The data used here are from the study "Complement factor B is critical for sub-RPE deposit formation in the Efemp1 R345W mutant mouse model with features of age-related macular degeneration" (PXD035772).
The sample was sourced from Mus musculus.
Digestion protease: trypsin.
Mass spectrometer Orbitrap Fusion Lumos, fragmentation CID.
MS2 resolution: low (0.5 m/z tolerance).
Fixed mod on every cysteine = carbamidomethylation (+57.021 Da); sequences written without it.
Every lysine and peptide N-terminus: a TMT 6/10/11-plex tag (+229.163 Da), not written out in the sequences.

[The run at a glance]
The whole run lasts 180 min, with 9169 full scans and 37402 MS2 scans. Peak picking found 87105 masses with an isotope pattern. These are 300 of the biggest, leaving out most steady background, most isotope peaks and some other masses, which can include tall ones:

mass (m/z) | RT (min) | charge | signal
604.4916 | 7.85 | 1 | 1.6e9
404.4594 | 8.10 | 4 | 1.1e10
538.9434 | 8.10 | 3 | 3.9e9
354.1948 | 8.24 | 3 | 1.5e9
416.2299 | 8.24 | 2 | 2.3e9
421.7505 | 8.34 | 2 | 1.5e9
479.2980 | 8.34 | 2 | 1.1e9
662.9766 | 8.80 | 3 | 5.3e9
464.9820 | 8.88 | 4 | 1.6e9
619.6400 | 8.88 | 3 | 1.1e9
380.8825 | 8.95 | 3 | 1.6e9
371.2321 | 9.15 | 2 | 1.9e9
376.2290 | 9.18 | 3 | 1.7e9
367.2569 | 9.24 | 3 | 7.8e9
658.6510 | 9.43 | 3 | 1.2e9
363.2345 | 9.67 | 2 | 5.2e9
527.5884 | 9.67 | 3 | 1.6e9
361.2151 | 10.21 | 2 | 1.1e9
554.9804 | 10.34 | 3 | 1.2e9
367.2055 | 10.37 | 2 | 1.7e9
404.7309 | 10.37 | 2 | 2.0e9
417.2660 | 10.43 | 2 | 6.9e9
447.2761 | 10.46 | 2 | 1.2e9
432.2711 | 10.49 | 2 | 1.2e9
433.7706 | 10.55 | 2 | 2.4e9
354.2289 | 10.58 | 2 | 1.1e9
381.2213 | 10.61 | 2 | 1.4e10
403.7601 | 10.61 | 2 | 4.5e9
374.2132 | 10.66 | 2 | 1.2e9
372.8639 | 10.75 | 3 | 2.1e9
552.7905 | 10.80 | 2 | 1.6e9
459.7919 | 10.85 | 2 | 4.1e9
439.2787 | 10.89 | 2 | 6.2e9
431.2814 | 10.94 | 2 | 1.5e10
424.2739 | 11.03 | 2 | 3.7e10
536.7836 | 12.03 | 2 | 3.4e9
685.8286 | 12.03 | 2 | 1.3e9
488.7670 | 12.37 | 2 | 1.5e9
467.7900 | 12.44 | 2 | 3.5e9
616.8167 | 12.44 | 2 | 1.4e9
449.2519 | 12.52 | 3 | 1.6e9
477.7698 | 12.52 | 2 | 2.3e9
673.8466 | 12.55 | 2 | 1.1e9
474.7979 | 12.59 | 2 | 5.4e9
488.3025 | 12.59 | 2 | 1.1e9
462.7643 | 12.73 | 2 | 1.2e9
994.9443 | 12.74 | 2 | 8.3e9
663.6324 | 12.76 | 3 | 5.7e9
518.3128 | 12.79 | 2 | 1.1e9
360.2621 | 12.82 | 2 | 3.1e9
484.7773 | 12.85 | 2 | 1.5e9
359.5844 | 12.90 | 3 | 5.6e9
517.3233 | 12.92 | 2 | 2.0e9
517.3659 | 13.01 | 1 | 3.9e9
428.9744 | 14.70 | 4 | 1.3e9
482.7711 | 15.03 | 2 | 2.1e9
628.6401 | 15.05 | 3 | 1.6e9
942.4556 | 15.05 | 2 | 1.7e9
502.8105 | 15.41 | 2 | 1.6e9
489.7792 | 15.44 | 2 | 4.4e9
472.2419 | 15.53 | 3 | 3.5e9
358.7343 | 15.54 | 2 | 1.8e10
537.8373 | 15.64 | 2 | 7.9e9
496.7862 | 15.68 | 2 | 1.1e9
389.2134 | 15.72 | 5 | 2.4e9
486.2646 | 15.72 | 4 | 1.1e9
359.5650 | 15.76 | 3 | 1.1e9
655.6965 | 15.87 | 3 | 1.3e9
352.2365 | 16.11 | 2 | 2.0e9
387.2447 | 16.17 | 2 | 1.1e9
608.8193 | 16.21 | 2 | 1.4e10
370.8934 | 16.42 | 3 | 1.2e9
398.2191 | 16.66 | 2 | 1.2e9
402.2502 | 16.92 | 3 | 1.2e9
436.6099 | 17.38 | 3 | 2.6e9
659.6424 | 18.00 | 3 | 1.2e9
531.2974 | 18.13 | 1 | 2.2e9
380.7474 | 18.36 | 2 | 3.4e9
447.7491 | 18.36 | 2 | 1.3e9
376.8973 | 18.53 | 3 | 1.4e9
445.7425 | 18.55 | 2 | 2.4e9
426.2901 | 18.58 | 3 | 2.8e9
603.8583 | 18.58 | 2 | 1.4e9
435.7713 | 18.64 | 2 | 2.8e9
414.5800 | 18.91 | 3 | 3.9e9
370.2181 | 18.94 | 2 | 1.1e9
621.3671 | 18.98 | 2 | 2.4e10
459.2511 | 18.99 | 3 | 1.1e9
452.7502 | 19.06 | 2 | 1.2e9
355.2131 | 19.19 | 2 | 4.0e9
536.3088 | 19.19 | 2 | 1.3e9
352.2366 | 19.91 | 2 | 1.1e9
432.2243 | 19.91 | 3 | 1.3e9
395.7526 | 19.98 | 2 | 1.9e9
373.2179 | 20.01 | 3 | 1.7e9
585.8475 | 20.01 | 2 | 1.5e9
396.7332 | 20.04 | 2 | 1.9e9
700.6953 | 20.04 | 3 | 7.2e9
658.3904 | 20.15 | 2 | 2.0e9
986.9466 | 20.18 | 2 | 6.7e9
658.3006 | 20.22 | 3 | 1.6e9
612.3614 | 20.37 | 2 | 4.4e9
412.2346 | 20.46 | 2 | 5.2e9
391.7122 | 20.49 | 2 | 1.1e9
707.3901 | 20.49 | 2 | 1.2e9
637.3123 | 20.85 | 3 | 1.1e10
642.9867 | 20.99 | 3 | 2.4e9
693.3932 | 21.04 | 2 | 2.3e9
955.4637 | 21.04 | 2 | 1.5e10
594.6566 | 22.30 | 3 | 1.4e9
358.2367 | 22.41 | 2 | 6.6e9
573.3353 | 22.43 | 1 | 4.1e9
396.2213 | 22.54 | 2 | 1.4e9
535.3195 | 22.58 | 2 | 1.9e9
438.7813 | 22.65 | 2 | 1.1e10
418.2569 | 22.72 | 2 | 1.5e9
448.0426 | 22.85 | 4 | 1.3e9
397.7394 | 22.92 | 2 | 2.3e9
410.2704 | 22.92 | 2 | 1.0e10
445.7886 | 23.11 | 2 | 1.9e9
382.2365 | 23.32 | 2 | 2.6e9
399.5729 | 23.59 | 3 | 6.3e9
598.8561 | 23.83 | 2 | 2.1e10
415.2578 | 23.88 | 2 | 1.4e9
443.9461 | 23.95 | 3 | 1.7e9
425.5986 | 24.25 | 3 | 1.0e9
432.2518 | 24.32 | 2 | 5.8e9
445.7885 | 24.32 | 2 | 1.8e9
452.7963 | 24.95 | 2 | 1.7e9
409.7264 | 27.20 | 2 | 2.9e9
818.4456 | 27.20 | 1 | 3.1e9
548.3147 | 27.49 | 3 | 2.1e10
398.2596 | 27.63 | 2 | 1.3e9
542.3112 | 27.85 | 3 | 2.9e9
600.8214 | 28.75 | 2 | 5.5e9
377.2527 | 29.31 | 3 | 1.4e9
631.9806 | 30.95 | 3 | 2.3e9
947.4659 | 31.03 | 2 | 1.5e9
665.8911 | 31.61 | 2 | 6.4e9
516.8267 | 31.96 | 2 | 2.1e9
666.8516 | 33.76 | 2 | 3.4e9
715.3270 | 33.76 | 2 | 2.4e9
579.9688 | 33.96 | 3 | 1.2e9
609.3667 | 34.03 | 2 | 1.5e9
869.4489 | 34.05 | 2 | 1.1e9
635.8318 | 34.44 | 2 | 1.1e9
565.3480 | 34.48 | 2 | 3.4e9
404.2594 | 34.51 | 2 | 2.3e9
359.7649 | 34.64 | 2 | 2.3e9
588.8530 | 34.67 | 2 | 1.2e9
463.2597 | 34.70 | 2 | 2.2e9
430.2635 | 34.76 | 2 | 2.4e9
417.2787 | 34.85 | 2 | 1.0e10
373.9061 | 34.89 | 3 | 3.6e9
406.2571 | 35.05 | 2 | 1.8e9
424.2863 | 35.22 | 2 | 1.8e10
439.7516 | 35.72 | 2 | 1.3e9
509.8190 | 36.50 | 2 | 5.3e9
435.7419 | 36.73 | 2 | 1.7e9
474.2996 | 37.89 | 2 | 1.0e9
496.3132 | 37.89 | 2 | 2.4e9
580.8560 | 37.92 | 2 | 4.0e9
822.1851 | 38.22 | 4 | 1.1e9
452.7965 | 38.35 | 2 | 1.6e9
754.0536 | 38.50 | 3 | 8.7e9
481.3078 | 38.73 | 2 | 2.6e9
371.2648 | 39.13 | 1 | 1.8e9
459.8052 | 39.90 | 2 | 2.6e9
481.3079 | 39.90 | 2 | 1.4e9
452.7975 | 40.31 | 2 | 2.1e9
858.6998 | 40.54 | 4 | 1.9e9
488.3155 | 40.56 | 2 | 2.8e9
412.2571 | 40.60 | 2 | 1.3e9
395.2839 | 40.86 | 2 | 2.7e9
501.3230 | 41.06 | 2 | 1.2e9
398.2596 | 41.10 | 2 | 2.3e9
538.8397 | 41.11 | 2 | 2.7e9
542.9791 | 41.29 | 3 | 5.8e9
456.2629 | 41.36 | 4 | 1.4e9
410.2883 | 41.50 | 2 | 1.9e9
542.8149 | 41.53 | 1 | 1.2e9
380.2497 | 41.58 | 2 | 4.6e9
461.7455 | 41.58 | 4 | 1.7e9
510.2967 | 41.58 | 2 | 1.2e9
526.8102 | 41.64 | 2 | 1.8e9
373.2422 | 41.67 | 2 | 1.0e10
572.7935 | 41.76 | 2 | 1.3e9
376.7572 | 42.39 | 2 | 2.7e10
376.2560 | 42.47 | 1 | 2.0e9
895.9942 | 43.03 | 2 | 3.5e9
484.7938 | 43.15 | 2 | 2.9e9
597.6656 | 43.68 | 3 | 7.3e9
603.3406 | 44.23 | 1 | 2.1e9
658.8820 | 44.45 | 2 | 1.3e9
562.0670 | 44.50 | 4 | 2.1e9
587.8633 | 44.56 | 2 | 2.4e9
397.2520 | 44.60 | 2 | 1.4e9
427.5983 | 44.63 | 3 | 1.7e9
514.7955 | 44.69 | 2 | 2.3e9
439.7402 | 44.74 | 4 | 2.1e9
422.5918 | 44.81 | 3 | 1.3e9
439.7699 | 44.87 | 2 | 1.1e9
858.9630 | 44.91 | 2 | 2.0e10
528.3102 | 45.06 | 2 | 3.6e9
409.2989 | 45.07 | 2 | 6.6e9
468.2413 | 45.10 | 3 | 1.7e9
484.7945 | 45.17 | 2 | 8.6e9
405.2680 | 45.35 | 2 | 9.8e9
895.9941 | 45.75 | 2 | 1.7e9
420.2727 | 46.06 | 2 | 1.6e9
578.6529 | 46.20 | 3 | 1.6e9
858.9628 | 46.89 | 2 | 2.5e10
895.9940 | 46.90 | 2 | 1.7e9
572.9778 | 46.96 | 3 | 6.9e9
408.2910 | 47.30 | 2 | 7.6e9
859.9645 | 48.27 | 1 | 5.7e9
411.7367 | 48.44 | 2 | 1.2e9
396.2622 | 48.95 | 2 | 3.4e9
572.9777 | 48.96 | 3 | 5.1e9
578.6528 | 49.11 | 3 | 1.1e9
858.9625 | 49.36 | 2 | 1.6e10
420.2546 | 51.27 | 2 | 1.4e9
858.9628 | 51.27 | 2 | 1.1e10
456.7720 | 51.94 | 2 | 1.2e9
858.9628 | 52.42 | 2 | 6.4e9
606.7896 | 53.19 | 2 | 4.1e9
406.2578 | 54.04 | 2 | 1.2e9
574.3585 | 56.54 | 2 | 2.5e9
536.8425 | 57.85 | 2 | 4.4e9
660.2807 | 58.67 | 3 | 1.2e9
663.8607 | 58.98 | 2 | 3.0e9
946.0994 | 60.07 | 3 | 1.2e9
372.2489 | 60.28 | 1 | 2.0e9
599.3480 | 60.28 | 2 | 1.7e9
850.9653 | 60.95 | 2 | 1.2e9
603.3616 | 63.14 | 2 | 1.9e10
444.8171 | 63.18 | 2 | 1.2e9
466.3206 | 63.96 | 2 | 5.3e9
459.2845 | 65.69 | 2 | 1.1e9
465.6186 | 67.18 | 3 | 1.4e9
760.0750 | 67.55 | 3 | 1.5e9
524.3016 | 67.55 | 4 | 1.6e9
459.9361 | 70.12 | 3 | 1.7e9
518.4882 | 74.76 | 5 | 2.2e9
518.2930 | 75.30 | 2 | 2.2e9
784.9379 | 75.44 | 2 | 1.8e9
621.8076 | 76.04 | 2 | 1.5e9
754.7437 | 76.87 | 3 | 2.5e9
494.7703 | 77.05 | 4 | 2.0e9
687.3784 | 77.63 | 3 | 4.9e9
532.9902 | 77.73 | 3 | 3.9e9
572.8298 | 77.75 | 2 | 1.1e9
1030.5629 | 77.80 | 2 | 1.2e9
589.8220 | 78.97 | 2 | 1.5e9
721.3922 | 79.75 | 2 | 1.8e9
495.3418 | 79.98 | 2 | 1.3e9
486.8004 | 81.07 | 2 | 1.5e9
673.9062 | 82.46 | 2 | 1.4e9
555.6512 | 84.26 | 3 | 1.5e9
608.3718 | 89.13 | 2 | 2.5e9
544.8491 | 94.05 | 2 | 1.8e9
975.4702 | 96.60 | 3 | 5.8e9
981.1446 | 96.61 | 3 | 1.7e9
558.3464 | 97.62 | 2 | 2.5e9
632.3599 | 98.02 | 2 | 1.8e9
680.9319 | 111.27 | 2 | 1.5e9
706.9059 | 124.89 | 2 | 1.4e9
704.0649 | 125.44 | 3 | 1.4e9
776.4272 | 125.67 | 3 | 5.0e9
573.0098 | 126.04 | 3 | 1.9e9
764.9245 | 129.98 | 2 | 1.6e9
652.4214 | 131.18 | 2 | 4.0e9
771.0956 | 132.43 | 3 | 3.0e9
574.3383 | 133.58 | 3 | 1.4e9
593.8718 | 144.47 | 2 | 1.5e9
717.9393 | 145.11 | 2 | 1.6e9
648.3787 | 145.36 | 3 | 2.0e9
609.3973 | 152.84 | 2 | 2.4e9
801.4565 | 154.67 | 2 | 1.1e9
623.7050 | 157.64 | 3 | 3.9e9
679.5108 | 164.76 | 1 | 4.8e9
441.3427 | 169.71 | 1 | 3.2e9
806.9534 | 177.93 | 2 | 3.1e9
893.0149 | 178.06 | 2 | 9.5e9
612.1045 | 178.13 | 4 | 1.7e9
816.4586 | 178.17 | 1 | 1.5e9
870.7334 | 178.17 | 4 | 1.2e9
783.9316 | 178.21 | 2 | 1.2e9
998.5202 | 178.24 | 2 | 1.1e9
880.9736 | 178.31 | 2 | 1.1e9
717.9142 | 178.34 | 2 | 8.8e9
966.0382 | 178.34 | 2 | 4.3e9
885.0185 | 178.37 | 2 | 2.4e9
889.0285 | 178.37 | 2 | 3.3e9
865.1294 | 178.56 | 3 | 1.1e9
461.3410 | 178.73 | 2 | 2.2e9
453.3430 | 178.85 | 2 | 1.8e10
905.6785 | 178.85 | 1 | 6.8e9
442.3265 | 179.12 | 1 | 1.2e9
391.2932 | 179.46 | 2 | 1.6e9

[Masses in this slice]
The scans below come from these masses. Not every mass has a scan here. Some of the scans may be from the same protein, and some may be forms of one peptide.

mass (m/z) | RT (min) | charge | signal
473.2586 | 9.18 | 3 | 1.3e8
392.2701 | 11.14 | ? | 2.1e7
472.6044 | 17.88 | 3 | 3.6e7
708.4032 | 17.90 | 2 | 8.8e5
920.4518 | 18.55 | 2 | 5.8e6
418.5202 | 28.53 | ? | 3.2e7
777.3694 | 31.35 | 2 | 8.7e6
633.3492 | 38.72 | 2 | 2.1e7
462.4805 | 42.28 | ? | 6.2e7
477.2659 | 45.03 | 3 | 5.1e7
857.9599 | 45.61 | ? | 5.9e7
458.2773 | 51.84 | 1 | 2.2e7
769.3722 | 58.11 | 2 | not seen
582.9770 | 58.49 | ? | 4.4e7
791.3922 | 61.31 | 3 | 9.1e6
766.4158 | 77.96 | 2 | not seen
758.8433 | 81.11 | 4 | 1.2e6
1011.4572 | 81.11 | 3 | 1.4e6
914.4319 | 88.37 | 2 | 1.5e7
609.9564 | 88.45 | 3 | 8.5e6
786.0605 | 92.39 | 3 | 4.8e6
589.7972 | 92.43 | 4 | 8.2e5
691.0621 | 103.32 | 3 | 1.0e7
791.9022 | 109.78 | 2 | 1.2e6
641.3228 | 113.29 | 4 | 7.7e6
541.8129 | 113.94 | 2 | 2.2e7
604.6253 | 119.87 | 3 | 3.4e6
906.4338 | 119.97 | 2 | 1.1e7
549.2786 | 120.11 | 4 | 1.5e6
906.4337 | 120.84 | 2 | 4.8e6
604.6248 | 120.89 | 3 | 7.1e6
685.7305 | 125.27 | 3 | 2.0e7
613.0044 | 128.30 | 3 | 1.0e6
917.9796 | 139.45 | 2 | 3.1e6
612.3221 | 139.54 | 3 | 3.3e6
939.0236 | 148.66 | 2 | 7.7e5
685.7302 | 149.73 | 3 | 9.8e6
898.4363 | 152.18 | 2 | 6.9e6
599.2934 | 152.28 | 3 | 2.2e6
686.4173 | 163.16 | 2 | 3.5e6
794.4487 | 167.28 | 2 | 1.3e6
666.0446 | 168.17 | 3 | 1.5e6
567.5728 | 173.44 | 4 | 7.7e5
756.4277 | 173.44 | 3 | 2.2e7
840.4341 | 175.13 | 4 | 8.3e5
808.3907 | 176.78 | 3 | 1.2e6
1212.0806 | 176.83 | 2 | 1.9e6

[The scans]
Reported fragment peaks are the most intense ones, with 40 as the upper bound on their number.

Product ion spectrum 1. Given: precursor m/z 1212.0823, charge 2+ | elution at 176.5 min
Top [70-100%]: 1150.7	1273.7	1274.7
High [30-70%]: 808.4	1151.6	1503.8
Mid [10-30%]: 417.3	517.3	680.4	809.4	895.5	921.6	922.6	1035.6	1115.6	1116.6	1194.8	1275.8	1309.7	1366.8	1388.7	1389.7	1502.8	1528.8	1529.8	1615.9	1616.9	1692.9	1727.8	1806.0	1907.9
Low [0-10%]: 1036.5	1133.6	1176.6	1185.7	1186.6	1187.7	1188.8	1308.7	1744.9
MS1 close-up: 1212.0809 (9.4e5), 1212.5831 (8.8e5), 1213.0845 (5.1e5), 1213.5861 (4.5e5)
Leading candidate: ASEYQLNDSAGYYLSDLER, 0.99
Fragment assignments: y3+ (417.3), y7+ (895.5), y9+ (1115.6), y10+ (1186.6), y11+ (1273.7), y12+ (1388.7), y13+ (1502.8), y14+ (1615.9), b3+ (517.3), b4+ (680.4), b5+ (808.4), b6+ (921.6), b7+ (1035.6), b8+ (1150.7), b10+ (1308.7), b12+ (1528.8), b8-NH3+ (1133.6), b5+ isotope (809.4), b7+ isotope (1036.5), y9+ isotope (1116.6), b8+ isotope (1151.6), y10+ isotope (1187.7)

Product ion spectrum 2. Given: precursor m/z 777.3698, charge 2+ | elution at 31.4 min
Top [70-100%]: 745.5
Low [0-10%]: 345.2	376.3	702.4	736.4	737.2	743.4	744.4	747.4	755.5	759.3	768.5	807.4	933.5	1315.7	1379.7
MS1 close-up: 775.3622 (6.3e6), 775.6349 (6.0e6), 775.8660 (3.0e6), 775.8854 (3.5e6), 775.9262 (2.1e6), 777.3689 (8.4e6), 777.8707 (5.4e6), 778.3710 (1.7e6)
Leading candidate: DM(+15.99)EADQTTLER, 0.90
Fragment assignments: y6+ (747.4), y8+ (933.5), b1+ (345.2), b5+ (807.4), b10+ (1379.7)

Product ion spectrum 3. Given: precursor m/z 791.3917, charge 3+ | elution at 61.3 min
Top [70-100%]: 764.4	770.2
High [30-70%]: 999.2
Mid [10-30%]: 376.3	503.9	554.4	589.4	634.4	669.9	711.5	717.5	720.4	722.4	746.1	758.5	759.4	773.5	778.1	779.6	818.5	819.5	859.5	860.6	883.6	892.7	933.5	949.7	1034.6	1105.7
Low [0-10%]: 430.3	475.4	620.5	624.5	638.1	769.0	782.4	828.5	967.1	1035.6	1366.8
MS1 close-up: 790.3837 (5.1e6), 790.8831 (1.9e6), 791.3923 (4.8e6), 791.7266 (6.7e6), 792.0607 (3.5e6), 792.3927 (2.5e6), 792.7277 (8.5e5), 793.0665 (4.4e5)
Leading candidate: EIYSHM(+15.99)TCATDTQNVK, 0.99
Fragment assignments: y1+ (376.3), y2+ (475.4), y3+ (589.4), y4+ (717.5), y5+ (818.5), y6+ (933.5), y7+ (1034.6), y8+ (1105.7), y10+ (1366.8), b4+ (722.4), b5+ (859.5), b5++ (430.3), b6++ (503.9), b7++ (554.4), b9++ (669.9), b10++ (720.4), b11++ (778.1), b12++ (828.5), b13++ (892.7), b14++ (949.7), b15++ (999.2), y9-H2O++ (624.5), b10-H2O++ (711.5), b11-H2O++ (769.0), b13-H2O++ (883.6), b8++ or y14+++ (634.4), y5+ isotope (819.5), y7+ isotope (1035.6)

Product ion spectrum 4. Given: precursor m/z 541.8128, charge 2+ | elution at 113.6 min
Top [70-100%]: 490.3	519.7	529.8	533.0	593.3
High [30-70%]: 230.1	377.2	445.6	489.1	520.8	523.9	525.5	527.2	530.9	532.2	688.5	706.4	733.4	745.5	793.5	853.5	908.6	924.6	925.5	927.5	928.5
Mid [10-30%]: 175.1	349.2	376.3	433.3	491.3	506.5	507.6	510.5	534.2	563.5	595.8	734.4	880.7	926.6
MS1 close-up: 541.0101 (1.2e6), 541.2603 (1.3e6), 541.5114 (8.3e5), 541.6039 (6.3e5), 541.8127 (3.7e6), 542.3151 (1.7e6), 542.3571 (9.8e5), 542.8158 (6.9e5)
Leading candidate: FLPTGYR, 0.95
Fragment assignments: y1+ (175.1), y5+ (593.3), y6+ (706.4), b1+ (377.2), b2+ (490.3), b4+ (688.5), b5+ (745.5), b6+ (908.6), a1+ (349.2), precursor-H2O++ (533.0), b2+ isotope (491.3)

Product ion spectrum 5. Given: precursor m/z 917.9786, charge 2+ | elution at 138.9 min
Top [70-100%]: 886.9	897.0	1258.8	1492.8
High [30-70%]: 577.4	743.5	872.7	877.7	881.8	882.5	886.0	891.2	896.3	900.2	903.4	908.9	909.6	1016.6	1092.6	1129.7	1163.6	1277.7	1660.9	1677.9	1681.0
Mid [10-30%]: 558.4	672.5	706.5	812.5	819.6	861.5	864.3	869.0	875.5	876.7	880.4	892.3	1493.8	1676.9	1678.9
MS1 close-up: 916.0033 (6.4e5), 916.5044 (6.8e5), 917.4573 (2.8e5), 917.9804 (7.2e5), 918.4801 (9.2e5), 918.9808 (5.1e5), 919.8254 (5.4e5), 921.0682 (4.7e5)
Leading candidate: LSQNACILESVSER, 0.99
Fragment assignments: y5+ (577.4), y6+ (706.5), y7+ (819.6), y9+ (1092.6), y10+ (1163.6), y11+ (1277.7), y13+ (1492.8), b3+ (558.4), b4+ (672.5), b5+ (743.5), b6+ (903.4), b7+ (1016.6), b8+ (1129.7), b9+ (1258.8), b13+ (1660.9), a6+ (875.5), precursor-H2O++ (908.9), y13+ isotope (1493.8)

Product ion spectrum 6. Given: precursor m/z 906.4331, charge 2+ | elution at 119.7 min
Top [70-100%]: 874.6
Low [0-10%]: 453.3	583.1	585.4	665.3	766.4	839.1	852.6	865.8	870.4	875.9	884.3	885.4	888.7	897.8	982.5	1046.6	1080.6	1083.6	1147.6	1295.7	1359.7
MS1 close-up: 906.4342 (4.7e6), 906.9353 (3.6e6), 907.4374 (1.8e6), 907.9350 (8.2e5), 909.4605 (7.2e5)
Leading candidate: GLNAM(+15.99)ANETPDFMR, 0.90
Fragment assignments: y3+ (453.3), y5+ (665.3), y6+ (766.4), b4+ (585.4), b8+ (1046.6), b9+ (1147.6), b11+ (1359.7)

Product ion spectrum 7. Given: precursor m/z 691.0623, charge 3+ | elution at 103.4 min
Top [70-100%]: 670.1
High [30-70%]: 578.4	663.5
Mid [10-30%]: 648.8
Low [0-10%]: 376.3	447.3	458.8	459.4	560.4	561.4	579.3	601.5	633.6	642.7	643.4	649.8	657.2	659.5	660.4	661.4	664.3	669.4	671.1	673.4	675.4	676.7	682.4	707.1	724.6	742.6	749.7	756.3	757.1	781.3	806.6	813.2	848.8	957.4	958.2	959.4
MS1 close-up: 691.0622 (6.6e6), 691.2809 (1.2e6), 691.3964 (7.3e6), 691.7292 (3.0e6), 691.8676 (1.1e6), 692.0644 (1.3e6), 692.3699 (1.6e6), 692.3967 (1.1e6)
Leading candidate: KLTDSM(+15.99)DM(+15.99)VLAK, 0.99
Fragment assignments: y1+ (376.3), y2+ (447.3), y3+ (560.4), y4+ (659.5), y5+ (806.6), y8++ (578.4), b4++ (458.8), b7++ (633.6), b10++ (813.2), y3+ isotope (561.4)

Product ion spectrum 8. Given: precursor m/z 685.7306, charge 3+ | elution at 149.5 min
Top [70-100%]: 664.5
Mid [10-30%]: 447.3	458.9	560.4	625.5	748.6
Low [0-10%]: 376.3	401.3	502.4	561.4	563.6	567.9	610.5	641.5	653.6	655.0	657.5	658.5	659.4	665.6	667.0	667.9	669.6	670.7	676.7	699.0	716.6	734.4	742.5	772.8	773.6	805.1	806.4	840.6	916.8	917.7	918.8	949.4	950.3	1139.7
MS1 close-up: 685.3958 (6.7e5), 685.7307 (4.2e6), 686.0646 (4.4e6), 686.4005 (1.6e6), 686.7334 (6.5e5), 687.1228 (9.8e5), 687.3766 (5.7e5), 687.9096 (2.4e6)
Against scan 7, this peptide measures about 16.00 Da lighter. Recurring here: scan 7's b4++, y1+, y2+, y3+ and y5+. Shifted by that mass, divided by the ion's charge: scan 7's b7++ to 625.5, b10++ to 805.1.
Leading candidate: KLTDSMDM(+15.99)VLAK, 0.99
Fragment assignments: y1+ (376.3), y2+ (447.3), y3+ (560.4), y5+ (806.4), y8+ (1139.7), b3++ (401.3), b4++ (458.9), b5++ (502.4), b6++ (567.9), b7++ (625.5), b8++ (699.0), b9++ (748.6), b10++ (805.1), b11++ (840.6), y3+ isotope (561.4)

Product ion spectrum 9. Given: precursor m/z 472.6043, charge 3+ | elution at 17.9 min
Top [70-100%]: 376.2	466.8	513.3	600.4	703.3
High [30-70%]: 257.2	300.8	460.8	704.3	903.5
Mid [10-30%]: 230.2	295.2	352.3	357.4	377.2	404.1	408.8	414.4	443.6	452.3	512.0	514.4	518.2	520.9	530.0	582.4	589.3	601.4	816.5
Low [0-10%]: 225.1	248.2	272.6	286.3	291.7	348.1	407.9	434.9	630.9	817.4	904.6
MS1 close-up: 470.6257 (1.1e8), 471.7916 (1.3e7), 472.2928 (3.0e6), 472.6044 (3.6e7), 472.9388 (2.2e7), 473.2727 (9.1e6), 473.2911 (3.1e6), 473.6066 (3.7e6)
Leading candidate: SNSANISHK, 0.99
Fragment assignments: y1+ (376.2), y2+ (513.3), y2++ (257.2), y3+ (600.4), y4++ (357.4), y5++ (414.4), b3+ (518.2), b4+ (589.3), b4++ (295.2), b5+ (703.3), b5++ (352.3), b6+ (816.5), b6++ (408.8), b7+ (903.5), b7++ (452.3), b8++ (520.9), y3-H2O+ (582.4), y3-H2O++ (291.7), y4-H2O++ (348.1), b4-H2O++ (286.3), b8-H2O++ (512.0), precursor-H2O+++ (466.8), y1+ isotope (377.2), y2+ isotope (514.4), y3+ isotope (601.4), b5+ isotope (704.3), b6+ isotope (817.4), b7+ isotope (904.6)

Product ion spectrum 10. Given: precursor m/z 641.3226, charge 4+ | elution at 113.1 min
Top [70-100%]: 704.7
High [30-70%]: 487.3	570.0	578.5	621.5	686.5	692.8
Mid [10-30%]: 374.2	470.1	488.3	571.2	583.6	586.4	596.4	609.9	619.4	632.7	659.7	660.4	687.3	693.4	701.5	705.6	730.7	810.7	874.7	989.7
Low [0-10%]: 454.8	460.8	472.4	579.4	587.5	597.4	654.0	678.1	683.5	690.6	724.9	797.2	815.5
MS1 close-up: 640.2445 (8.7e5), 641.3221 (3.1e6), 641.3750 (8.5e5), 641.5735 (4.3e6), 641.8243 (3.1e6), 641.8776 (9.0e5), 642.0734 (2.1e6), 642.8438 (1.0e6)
Leading candidate: HPLHEW(+3.99)TCLPDQNDVIQAR, 0.35; anything else, 0.65
Fragment assignments: y3+ (374.2), y4+ (487.3), y5+ (586.4), y6+ (701.5), y7+ (815.5), y8++ (472.4), y10++ (578.5), b9++ (704.7), b11++ (810.7), b12++ (874.7), b12+++ (583.6), b13+++ (621.5), b15+++ (692.8), b16+++ (730.7), b9+++ or y4-NH3+ (470.1), y4+ isotope (488.3), y5+ isotope (587.5)

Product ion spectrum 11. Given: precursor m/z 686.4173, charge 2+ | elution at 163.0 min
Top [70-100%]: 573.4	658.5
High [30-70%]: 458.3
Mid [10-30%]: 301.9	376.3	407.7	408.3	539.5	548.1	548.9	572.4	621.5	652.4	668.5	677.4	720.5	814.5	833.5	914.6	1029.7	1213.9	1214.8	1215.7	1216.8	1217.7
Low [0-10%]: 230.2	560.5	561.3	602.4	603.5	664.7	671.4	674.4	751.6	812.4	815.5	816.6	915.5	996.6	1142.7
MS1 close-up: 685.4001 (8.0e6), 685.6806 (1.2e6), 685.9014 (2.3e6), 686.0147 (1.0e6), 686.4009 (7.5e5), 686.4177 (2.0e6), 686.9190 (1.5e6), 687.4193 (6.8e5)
Leading candidate: IDYVLYK, 0.99
Fragment assignments: y1+ (376.3), y2+ (539.5), y3+ (652.4), y4+ (751.6), y5+ (914.6), y6+ (1029.7), b2+ (458.3), b3+ (621.5), b4+ (720.5), b5+ (833.5), b6+ (996.6), precursor-H2O++ (677.4), y5+ isotope (915.5)

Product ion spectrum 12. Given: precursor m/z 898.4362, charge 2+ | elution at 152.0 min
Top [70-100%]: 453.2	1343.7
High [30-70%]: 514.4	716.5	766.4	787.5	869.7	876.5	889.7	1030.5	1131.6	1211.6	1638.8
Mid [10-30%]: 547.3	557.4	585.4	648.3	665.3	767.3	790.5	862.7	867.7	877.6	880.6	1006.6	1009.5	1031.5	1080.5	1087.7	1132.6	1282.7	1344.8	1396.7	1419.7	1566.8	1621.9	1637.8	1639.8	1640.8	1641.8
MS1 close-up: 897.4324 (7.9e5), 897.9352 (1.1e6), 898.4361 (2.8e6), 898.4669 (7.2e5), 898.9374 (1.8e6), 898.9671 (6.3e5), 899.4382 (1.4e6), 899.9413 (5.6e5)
Compared with scan 6, this peptide measures about 15.99 Da lighter. Recurring here: that scan's b4+, y3+, y5+ and y6+. Shifted by that mass: that scan's b8+ to 1030.5, b9+ to 1131.6, b11+ to 1343.7.
Leading candidate: GLNAMANETPDFMR, 0.99
Fragment assignments: y3+ (453.2), y5+ (665.3), y6+ (766.4), y8+ (1009.5), y9+ (1080.5), y10+ (1211.6), y11+ (1282.7), y12+ (1396.7), b3+ (514.4), b4+ (585.4), b5+ (716.5), b6+ (787.5), b8+ (1030.5), b9+ (1131.6), b11+ (1343.7), b13+ (1621.9), y5-NH3+ (648.3), a4+ (557.4), precursor-H2O++ (889.7), y6+ isotope (767.3), b8+ isotope (1031.5), b9+ isotope (1132.6), b11+ isotope (1344.8)

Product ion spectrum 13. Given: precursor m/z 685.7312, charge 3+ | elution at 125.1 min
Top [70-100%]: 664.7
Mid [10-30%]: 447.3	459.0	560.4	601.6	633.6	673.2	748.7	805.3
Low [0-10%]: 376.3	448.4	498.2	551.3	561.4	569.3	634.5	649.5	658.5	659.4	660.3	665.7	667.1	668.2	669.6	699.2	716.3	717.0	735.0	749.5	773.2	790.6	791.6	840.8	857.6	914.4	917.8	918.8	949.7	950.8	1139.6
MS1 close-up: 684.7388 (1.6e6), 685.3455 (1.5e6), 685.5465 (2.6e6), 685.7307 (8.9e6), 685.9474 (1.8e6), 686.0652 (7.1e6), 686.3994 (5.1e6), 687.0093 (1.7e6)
Same precursor as scan 8, but 24 min earlier. A modification may sit on another residue here, which would move the fragments between the two sites. Shared peaks include that scan's b4++, b8++, b9++, b10++, y1+, y2+, y3+ and y8+.
Leading candidate: KLTDSM(+15.99)DMVLAK, 0.95
Fragment assignments: y1+ (376.3), y2+ (447.3), y3+ (560.4), y4+ (659.4), y5+ (790.6), y8+ (1139.6), y11++ (735.0), b4++ (459.0), b7++ (633.6), b8++ (699.2), b9++ (748.7), b10++ (805.3), y2+ isotope (448.4), y3+ isotope (561.4), y5+ isotope (791.6)

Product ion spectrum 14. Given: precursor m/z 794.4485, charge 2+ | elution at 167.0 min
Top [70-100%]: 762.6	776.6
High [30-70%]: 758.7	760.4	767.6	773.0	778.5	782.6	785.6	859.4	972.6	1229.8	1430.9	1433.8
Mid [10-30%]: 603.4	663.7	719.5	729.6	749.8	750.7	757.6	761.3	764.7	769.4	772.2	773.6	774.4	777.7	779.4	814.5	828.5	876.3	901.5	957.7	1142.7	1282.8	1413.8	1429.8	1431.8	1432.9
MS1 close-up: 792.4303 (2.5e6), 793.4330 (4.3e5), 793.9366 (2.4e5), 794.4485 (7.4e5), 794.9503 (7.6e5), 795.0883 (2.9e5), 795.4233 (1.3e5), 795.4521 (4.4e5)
Leading candidate: ESGQEVLQSLIR, 0.99
Fragment assignments: y6+ (729.6), y7+ (828.5), y8+ (957.7), y10+ (1142.7), y11+ (1229.8), b5+ (760.4), b6+ (859.4), b7+ (972.6), b11+ (1413.8), b10-H2O+ (1282.8), a4+ (603.4), precursor-H2O++ (785.6), b5+ isotope (761.3)

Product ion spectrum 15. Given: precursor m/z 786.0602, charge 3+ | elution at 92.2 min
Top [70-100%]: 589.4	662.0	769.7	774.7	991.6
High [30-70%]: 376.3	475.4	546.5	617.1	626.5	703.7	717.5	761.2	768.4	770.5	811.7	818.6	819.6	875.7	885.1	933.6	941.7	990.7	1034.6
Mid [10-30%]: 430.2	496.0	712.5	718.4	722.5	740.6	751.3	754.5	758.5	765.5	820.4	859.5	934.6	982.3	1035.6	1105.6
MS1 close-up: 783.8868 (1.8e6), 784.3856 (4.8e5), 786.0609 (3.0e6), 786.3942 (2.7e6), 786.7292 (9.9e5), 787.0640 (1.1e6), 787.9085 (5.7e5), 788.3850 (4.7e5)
Relative to scan 3, the neutral mass is about 15.99 Da lighter. Recurring here: that scan's y1+, y2+, y3+, y4+, y5+, y6+, y7+ and y8+. Moved by the same mass, divided by the ion's charge: scan 3's b6++ to 496.0, b7++ to 546.5, b9++ to 662.0, b10++ to 712.5, b14++ to 941.7.
Leading candidate: EIYSHMTCATDTQNVK, 0.99
Fragment assignments: y1+ (376.3), y2+ (475.4), y3+ (589.4), y4+ (717.5), y5+ (818.6), y6+ (933.6), y7+ (1034.6), y8+ (1105.6), b4+ (722.5), b5+ (859.5), b5++ (430.2), b6++ (496.0), b7++ (546.5), b8++ (626.5), b9++ (662.0), b10++ (712.5), b14++ (941.7), y11-H2O++ (740.6), b15-H2O++ (982.3), y4+ isotope (718.4), y5+ isotope (819.6), y6+ isotope (934.6), y7+ isotope (1035.6)

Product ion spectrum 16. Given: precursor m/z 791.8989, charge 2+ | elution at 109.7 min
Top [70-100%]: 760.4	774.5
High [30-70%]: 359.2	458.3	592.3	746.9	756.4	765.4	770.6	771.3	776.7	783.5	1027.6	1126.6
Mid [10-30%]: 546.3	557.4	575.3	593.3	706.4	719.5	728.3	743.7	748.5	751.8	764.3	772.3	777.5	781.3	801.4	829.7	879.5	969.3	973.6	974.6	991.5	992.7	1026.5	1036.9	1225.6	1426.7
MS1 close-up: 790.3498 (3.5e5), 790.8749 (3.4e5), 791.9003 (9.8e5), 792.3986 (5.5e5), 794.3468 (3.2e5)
Leading candidate: EVVGYTIPCCR, 0.99
Fragment assignments: y4+ (592.3), y7+ (969.3), y8+ (1026.5), b1+ (359.2), b2+ (458.3), b3+ (557.4), b7+ (991.5), y4-NH3+ (575.3), b7-H2O+ (973.6)

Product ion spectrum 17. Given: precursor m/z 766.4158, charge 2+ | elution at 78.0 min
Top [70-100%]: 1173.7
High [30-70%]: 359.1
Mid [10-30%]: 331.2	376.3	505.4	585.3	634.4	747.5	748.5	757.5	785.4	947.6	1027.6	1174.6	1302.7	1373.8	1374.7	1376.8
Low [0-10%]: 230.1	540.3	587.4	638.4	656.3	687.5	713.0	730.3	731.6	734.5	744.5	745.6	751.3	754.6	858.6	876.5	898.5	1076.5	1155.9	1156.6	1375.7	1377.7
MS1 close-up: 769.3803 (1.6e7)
Leading candidate: EPEAEIEEK, 0.99
Fragment assignments: y1+ (376.3), y2+ (505.4), y3+ (634.4), y4+ (747.5), y5+ (876.5), y6+ (947.6), y7+ (1076.5), y8+ (1173.7), y8++ (587.4), b1+ (359.1), b3+ (585.3), b4+ (656.3), b5+ (785.4), b6+ (898.5), b7+ (1027.6), b8+ (1156.6), y5-H2O+ (858.6), b4-H2O+ (638.4), a1+ (331.2), precursor-H2O++ (757.5), y8+ isotope (1174.6)

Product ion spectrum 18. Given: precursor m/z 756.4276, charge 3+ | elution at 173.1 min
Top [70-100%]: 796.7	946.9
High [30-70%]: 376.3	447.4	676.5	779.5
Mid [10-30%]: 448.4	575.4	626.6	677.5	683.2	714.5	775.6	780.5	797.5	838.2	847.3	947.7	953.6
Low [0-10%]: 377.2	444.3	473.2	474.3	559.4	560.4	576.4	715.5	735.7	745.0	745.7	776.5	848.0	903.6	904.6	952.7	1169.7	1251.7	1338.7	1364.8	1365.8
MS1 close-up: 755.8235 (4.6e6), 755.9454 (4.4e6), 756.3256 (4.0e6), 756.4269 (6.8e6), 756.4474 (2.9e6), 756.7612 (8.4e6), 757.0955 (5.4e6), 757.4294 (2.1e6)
Leading candidate: TIYTAPLDM(+15.99)IQVTQAK, 0.99
Fragment assignments: y1+ (376.3), y2+ (447.4), y3+ (575.4), y4+ (676.5), y5+ (775.6), y6+ (903.6), y11++ (745.0), b2+ (444.3), b5+ (779.5), b9+ (1251.7), b9++ (626.6), b10+ (1364.8), b10++ (683.2), b12++ (796.7), b13++ (847.3), b15++ (946.9), b13-H2O++ (838.2), y1+ isotope (377.2), y2+ isotope (448.4), y3+ isotope (576.4), y4+ isotope (677.5), y5+ isotope (776.5), y6+ isotope (904.6), b10+ isotope (1365.8)

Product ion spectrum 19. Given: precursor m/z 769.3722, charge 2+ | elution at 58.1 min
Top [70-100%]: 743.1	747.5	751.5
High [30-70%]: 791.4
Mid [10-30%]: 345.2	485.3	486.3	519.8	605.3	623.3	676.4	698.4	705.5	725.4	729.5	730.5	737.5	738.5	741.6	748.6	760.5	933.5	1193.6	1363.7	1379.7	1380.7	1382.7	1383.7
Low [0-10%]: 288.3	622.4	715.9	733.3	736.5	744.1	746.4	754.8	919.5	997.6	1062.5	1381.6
Against scan 2, this peptide measures about 16.00 Da lighter. Shared peaks include that scan's b1+, y6+ and y8+. Shifted by that mass: scan 2's b5+ to 791.4, b10+ to 1363.7.
Leading candidate: DMEADQTTLER, 0.99
Fragment assignments: y6+ (747.5), y8+ (933.5), y9+ (1062.5), y10+ (1193.6), b1+ (345.2), b3+ (605.3), b4+ (676.4), b5+ (791.4), b6+ (919.5), b10+ (1363.7), precursor-H2O++ (760.5), y6+ isotope (748.6)

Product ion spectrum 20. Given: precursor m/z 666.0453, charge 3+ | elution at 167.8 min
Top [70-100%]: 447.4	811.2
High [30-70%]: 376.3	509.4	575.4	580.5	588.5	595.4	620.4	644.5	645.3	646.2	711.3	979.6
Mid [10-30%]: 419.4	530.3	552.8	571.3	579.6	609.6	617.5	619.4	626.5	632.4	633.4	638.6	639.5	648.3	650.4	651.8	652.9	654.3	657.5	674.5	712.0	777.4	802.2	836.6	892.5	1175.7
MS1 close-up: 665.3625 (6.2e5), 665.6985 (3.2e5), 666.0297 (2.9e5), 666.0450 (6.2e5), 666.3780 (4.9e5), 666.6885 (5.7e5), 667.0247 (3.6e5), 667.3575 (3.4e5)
Leading candidate: FTSIVDSPVM(+15.99)VQAK, 0.99
Fragment assignments: y1+ (376.3), y2+ (447.4), y3+ (575.4), y4+ (674.5), y7++ (509.4), y8++ (552.8), b5+ (777.4), b6+ (892.5), b7+ (979.6), b9+ (1175.7), b9++ (588.5), b11++ (711.3), b13++ (811.2), y4-NH3+ (657.5), b10-H2O++ (652.9), a4+ (650.4)

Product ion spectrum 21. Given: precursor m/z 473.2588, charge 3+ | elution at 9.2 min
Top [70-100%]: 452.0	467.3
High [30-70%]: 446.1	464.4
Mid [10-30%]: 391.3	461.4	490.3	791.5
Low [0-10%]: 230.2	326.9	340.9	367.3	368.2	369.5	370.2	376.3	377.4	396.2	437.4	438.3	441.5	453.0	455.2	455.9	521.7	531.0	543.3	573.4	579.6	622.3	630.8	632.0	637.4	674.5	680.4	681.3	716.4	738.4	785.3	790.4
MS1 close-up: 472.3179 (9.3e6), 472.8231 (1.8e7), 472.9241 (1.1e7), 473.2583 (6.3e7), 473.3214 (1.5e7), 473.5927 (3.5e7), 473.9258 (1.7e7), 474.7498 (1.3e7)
Leading candidate: QNAHTM(+15.99)NK, 0.99
Fragment assignments: y1+ (376.3), y2+ (490.3), y3+ (637.4), y4+ (738.4), y4++ (369.5), y5++ (438.3), y7++ (531.0), b3+ (543.3), b4+ (680.4), b4++ (340.9), b5++ (391.3), b6++ (464.4), b2-NH3+ (455.2), precursor-H2O+++ (467.3), b4+ isotope (681.3)

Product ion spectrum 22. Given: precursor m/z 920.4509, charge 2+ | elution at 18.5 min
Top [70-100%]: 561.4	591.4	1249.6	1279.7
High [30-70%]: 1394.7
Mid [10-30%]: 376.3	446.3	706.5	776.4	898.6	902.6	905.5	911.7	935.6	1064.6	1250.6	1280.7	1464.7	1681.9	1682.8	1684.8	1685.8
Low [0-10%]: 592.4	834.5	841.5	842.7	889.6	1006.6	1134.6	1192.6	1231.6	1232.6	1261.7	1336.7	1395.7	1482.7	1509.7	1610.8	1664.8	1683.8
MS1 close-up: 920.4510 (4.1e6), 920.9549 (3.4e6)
Leading candidate: TDDSQETQDSQK, 0.99
Fragment assignments: y1+ (376.3), y3+ (591.4), y4+ (706.5), y5+ (834.5), y6+ (935.6), y7+ (1064.6), y8+ (1192.6), y9+ (1279.7), y10+ (1394.7), y11+ (1509.7), b2+ (446.3), b3+ (561.4), b5+ (776.4), b6+ (905.5), b7+ (1006.6), b8+ (1134.6), b9+ (1249.6), b10+ (1336.7), b11+ (1464.7), y9-H2O+ (1261.7), b9-H2O+ (1231.6), precursor-H2O++ (911.7), y3+ isotope (592.4), b9+ isotope (1250.6), y9+ isotope (1280.7), y10+ isotope (1395.7)

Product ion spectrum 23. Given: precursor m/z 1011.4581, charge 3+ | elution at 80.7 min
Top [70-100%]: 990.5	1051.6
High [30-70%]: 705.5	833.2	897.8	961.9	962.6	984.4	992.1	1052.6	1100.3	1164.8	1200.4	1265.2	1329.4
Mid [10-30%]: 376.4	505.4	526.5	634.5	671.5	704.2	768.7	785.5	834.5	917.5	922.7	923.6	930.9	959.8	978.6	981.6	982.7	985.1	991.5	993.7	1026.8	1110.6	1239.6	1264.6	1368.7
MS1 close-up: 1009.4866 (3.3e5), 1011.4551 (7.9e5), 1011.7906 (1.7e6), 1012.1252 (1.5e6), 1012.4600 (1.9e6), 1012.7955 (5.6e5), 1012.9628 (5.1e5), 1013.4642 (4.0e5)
Leading candidate: AQLENHEPEEEEEEEM(+15.99)EAEEK, 0.99
Fragment assignments: y1+ (376.4), y2+ (505.4), y3+ (634.5), y4+ (705.5), y5+ (834.5), y6+ (981.6), y7+ (1110.6), y8+ (1239.6), y9+ (1368.7), b4+ (671.5), b5+ (785.5), b6+ (922.7), b7+ (1051.6), b7++ (526.5), b10++ (704.2), b11++ (768.7), b12++ (833.2), b13++ (897.8), b14++ (961.9), b15++ (1026.8), b16++ (1100.3), b17++ (1164.8), b18++ (1200.4), b19++ (1264.6), b20++ (1329.4), y14-H2O++ (982.7), b6+ isotope (923.6), b7+ isotope (1052.6)

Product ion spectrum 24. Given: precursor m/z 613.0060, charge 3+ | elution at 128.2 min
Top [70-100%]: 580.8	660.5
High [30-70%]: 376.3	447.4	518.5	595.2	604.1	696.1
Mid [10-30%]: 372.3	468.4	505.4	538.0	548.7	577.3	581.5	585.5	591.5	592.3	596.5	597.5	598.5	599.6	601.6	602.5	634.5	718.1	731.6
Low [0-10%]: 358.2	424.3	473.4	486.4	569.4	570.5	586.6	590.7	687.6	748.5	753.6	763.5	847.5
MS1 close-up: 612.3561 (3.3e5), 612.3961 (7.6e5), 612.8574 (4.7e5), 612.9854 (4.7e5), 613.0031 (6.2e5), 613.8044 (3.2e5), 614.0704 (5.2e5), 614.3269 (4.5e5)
Leading candidate: FQSVGVQVEEEK, 0.90
Fragment assignments: y1+ (376.3), y3+ (634.5), y4+ (763.5), b5+ (748.5), b6+ (847.5), b6++ (424.3), b8++ (538.0), y2+ or b2+ (505.4)

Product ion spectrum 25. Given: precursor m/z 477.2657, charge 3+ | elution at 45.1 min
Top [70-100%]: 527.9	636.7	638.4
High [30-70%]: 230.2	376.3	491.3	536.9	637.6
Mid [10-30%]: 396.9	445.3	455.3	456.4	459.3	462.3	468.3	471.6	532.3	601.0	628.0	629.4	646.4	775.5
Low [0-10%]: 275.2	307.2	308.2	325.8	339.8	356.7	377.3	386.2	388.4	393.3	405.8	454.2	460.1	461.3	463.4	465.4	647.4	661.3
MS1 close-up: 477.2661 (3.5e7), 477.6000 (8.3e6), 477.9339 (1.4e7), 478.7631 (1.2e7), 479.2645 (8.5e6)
Leading candidate: YRENFDK, 0.99
Fragment assignments: y1+ (376.3), y2+ (491.3), y3+ (638.4), b1+ (393.3), b2++ (275.2), b3++ (339.8), b4++ (396.9), b6++ (527.9), b2-NH3+ (532.3), b3-NH3+ (661.3), precursor-H2O+++ (471.6), y1+ isotope (377.3)

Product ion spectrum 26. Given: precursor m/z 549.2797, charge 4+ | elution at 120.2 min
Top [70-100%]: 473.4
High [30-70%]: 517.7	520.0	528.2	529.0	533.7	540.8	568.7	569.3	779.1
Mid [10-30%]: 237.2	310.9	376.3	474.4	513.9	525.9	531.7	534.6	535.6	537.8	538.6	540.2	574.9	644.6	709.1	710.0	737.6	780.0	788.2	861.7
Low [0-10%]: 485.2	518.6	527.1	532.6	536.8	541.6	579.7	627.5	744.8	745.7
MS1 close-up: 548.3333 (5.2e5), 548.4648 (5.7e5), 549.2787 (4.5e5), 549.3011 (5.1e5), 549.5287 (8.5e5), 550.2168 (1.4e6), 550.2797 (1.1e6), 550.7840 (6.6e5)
Leading candidate: LMHM(+15.99)ADTIEEGTM(+15.99)PK, 0.80; LM(+15.99)HMADTIEEGTM(+15.99)PK, 0.20
Fragment assignments, taking the likeliest candidate: y1+ (376.3), y2+ (473.4), y2++ (237.2), y3++ (310.9), b8++ (579.7), b9++ (644.6), b10++ (709.1), b11++ (737.6), b12++ (788.2), b13++ (861.7), b12-H2O++ (779.1)

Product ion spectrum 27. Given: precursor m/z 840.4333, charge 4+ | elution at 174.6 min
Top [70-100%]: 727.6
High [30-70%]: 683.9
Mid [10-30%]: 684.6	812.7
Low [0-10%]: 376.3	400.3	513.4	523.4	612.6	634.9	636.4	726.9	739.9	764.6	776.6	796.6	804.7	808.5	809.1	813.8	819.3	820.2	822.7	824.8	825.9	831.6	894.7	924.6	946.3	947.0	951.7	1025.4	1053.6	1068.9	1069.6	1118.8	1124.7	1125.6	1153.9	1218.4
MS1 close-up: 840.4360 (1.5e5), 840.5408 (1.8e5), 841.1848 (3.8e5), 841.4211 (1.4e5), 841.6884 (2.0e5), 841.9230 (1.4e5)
Leading candidate: ERPEAPDQTLPPLNNFSVAECQLM(+15.99)K, 0.99
Fragment assignments: y1+ (376.3), y2+ (523.4), y3+ (636.4), y4+ (764.6), y5+ (924.6), y7+ (1124.7), b5+ (812.7), b10++ (683.9), b14++ (894.7), b15++ (951.7), b17++ (1068.9), b19++ (1153.9), b20++ (1218.4), b5+ isotope (813.8), y7+ isotope (1125.6)

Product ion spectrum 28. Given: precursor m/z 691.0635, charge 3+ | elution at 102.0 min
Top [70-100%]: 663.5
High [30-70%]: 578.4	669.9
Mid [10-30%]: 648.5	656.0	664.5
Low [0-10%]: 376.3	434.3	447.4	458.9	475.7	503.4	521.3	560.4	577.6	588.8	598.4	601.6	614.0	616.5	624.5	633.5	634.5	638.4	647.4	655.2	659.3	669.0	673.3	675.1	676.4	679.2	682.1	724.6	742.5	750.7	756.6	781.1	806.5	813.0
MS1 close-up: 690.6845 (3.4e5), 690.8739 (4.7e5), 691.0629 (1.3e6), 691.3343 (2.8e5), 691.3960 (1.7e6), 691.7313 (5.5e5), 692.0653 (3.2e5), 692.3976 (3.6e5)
Same precursor as scan 7. Shared peaks include scan 7's b4++, b7++, y2+, y3+ and y8++.
Leading candidate: KLTDSM(+15.99)DM(+15.99)VLAK, 0.98
Fragment assignments: y2+ (447.4), y3+ (560.4), y8++ (578.4), b4++ (458.9), b7++ (633.5), b9++ (756.6)

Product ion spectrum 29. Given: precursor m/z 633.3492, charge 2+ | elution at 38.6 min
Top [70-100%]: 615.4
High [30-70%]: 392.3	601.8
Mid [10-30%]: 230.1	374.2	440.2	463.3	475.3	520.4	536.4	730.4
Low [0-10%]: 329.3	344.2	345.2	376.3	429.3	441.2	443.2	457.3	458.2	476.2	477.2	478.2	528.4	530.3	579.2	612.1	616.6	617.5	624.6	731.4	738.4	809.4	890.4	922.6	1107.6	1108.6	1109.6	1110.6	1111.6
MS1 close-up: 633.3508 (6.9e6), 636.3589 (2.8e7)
Leading candidate: NIASDCK, 0.99
Fragment assignments: y1+ (376.3), y2+ (536.4), y4+ (738.4), y5+ (809.4), y6+ (922.6), b1+ (344.2), b2+ (457.3), b3+ (528.4), b4+ (615.4), b5+ (730.4), b6+ (890.4), b2-NH3+ (440.2), a2+ (429.3), precursor-H2O++ (624.6), b4+ isotope (616.6), b5+ isotope (731.4)

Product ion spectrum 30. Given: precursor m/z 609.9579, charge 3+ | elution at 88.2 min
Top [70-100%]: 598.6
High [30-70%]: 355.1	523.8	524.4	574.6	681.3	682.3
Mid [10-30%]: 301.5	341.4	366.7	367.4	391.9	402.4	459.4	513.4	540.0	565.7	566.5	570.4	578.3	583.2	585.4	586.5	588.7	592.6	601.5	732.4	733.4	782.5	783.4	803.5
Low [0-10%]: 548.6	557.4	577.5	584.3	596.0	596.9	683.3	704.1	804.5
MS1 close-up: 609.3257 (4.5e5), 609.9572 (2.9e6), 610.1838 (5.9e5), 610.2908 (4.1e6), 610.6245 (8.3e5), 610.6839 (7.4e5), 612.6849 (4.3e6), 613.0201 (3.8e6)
Compared with scan 6, this peptide measures about 16.00 Da heavier. The peaks in common include scan 6's b4+. Moved by the same mass: scan 6's y5+ to 681.3, y6+ to 782.5.
Leading candidate: GLNAM(+15.99)ANETPDFM(+15.99)R, 0.90
Fragment assignments: y4+ (584.3), y5+ (681.3), y5++ (341.4), y6+ (782.5), y6++ (391.9), y8++ (513.4), b4+ (585.4), b5+ (732.4), b6+ (803.5), b7++ (459.4), b8++ (523.8), b9++ (574.6), y5+ isotope (682.3), b6+ isotope (804.5)

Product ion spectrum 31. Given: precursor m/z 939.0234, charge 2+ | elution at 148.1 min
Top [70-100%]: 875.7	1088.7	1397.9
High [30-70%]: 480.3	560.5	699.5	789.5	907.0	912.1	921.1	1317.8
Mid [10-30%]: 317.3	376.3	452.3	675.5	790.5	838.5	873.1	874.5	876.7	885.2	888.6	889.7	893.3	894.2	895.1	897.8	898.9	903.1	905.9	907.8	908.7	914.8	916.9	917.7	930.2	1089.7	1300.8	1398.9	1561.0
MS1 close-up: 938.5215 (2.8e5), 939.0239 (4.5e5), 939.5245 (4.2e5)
Leading candidate: SYPPDSINVDLAK, 0.99
Fragment assignments: y1+ (376.3), y3+ (560.5), y4+ (675.5), y6+ (888.6), y8+ (1088.7), y10+ (1300.8), y11+ (1397.9), y11++ (699.5), y12+ (1561.0), b1+ (317.3), b2+ (480.3), b5+ (789.5), b10+ (1317.8), a2+ (452.3), precursor-H2O++ (930.2), b5+ isotope (790.5), y6+ isotope (889.7), y8+ isotope (1089.7), y11+ isotope (1398.9)

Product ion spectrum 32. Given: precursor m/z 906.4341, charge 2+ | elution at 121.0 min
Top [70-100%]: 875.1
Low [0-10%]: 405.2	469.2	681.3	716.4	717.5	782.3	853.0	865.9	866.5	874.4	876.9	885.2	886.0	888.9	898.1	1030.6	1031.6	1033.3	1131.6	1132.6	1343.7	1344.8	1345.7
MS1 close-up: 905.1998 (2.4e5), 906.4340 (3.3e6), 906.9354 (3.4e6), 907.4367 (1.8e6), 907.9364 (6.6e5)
Against scan 12, the neutral mass is about 16.00 Da heavier. Shared peaks include that scan's b5+, b8+, b9+ and b11+. Moved by the same mass: that scan's y3+ to 469.2, y5+ to 681.3.
Leading candidate: GLNAMANETPDFM(+15.99)R, 0.90
Fragment assignments: y3+ (469.2), y5+ (681.3), b5+ (716.4), b8+ (1030.6), b9+ (1131.6), b11+ (1343.7)

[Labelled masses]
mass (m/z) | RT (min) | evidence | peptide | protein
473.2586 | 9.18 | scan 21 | QNAHTM(+15.99)NK | Neb
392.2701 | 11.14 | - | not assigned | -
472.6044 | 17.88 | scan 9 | SNSANISHK | Neb
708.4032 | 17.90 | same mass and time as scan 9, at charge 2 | SNSANISHK | Neb
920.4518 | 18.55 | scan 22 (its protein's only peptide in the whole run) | TDDSQETQDSQK | Mcm3 (rests on one peptide)
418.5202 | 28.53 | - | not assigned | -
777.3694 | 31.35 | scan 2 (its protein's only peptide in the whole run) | DM(+15.99)EADQTTLER | Abcc9 (rests on one peptide)
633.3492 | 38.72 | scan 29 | NIASDCK | Neb
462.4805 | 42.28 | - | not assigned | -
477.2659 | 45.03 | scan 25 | YRENFDK | Neb
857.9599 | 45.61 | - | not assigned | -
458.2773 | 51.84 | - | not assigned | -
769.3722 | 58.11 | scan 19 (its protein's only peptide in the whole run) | DMEADQTTLER | Abcc9 (rests on one peptide)
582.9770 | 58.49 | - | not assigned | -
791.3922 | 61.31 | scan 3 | EIYSHM(+15.99)TCATDTQNVK | Gnat1 (or a close relative)
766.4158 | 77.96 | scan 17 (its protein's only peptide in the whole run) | EPEAEIEEK | Ppip5k1 (rests on one peptide)
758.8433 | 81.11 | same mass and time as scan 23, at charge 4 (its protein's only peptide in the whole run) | AQLENHEPEEEEEEEM(+15.99)EAEEK | Paf1 (rests on one peptide)
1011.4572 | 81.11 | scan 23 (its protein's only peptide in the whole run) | AQLENHEPEEEEEEEM(+15.99)EAEEK | Paf1 (rests on one peptide)
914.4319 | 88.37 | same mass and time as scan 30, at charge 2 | GLNAM(+15.99)ANETPDFM(+15.99)R | Neb
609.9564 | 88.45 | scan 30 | GLNAM(+15.99)ANETPDFM(+15.99)R | Neb
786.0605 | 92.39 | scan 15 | EIYSHMTCATDTQNVK | Gnat1 (or a close relative)
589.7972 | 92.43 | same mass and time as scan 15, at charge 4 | EIYSHMTCATDTQNVK | Gnat1 (or a close relative)
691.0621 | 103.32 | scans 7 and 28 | KLTDSM(+15.99)DM(+15.99)VLAK | Neb
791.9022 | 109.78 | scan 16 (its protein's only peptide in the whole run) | EVVGYTIPCCR | Pamr1 (rests on one peptide)
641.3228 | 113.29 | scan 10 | HPLHEW(+3.99)TCLPDQNDVIQAR (only a guess) | Neb, if the peptide is right
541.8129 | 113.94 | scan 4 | FLPTGYR | Neb
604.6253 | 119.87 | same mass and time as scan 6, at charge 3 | GLNAM(+15.99)ANETPDFMR | Neb
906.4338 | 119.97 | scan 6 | GLNAM(+15.99)ANETPDFMR | Neb
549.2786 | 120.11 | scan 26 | LMHM(+15.99)ADTIEEGTM(+15.99)PK (site uncertain) | Gnat1
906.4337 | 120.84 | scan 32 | GLNAMANETPDFM(+15.99)R | Neb
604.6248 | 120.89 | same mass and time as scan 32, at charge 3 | GLNAMANETPDFM(+15.99)R | Neb
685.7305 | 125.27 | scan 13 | KLTDSM(+15.99)DMVLAK | Neb
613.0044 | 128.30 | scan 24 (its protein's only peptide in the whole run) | FQSVGVQVEEEK | Dlgap1 (rests on one peptide)
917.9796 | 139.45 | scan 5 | LSQNACILESVSER | Slk
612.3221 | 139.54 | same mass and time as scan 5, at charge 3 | LSQNACILESVSER | Slk
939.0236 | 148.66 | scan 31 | SYPPDSINVDLAK | Neb
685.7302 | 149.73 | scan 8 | KLTDSMDM(+15.99)VLAK | Neb
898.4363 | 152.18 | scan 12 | GLNAMANETPDFMR | Neb
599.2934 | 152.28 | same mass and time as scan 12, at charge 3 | GLNAMANETPDFMR | Neb
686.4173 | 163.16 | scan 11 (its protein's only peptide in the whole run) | IDYVLYK | Smpd2 (rests on one peptide)
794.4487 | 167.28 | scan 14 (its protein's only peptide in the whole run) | ESGQEVLQSLIR | Chd2 (rests on one peptide)
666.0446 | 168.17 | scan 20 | FTSIVDSPVM(+15.99)VQAK | Neb
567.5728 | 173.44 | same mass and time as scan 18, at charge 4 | TIYTAPLDM(+15.99)IQVTQAK | Neb
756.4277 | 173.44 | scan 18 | TIYTAPLDM(+15.99)IQVTQAK | Neb
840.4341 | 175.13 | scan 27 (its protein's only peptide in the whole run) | ERPEAPDQTLPPLNNFSVAECQLM(+15.99)K | Akt2 (rests on one peptide)
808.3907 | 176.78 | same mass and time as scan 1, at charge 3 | ASEYQLNDSAGYYLSDLER | Gnat1
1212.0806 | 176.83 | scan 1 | ASEYQLNDSAGYYLSDLER | Gnat1

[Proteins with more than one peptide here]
- Scans 1, 3, 15 and 26: 3 peptides of Guanine nucleotide-binding protein G(t) subunit alpha-1 (Gnat1, P20612). These scans cover residues 103-117, 139-157 and 314-329 of its 350 residues. 1 of the peptides could also come from a close relative.
- Scans 4, 6, 7, 8, 9, 12, 13, 18, 20, 21, 25, 28, 29, 30, 31 and 32: 10 peptides of Nebulin (Neb, A0A571BF46). These scans cover residues 886-901, 920-932, 1232-1245, 1564-1570, 2210-2229, 3958-3966, 5680-5686, 6519-6525 and 6747-6760 of its 7488 residues. Scan 10 may belong here too.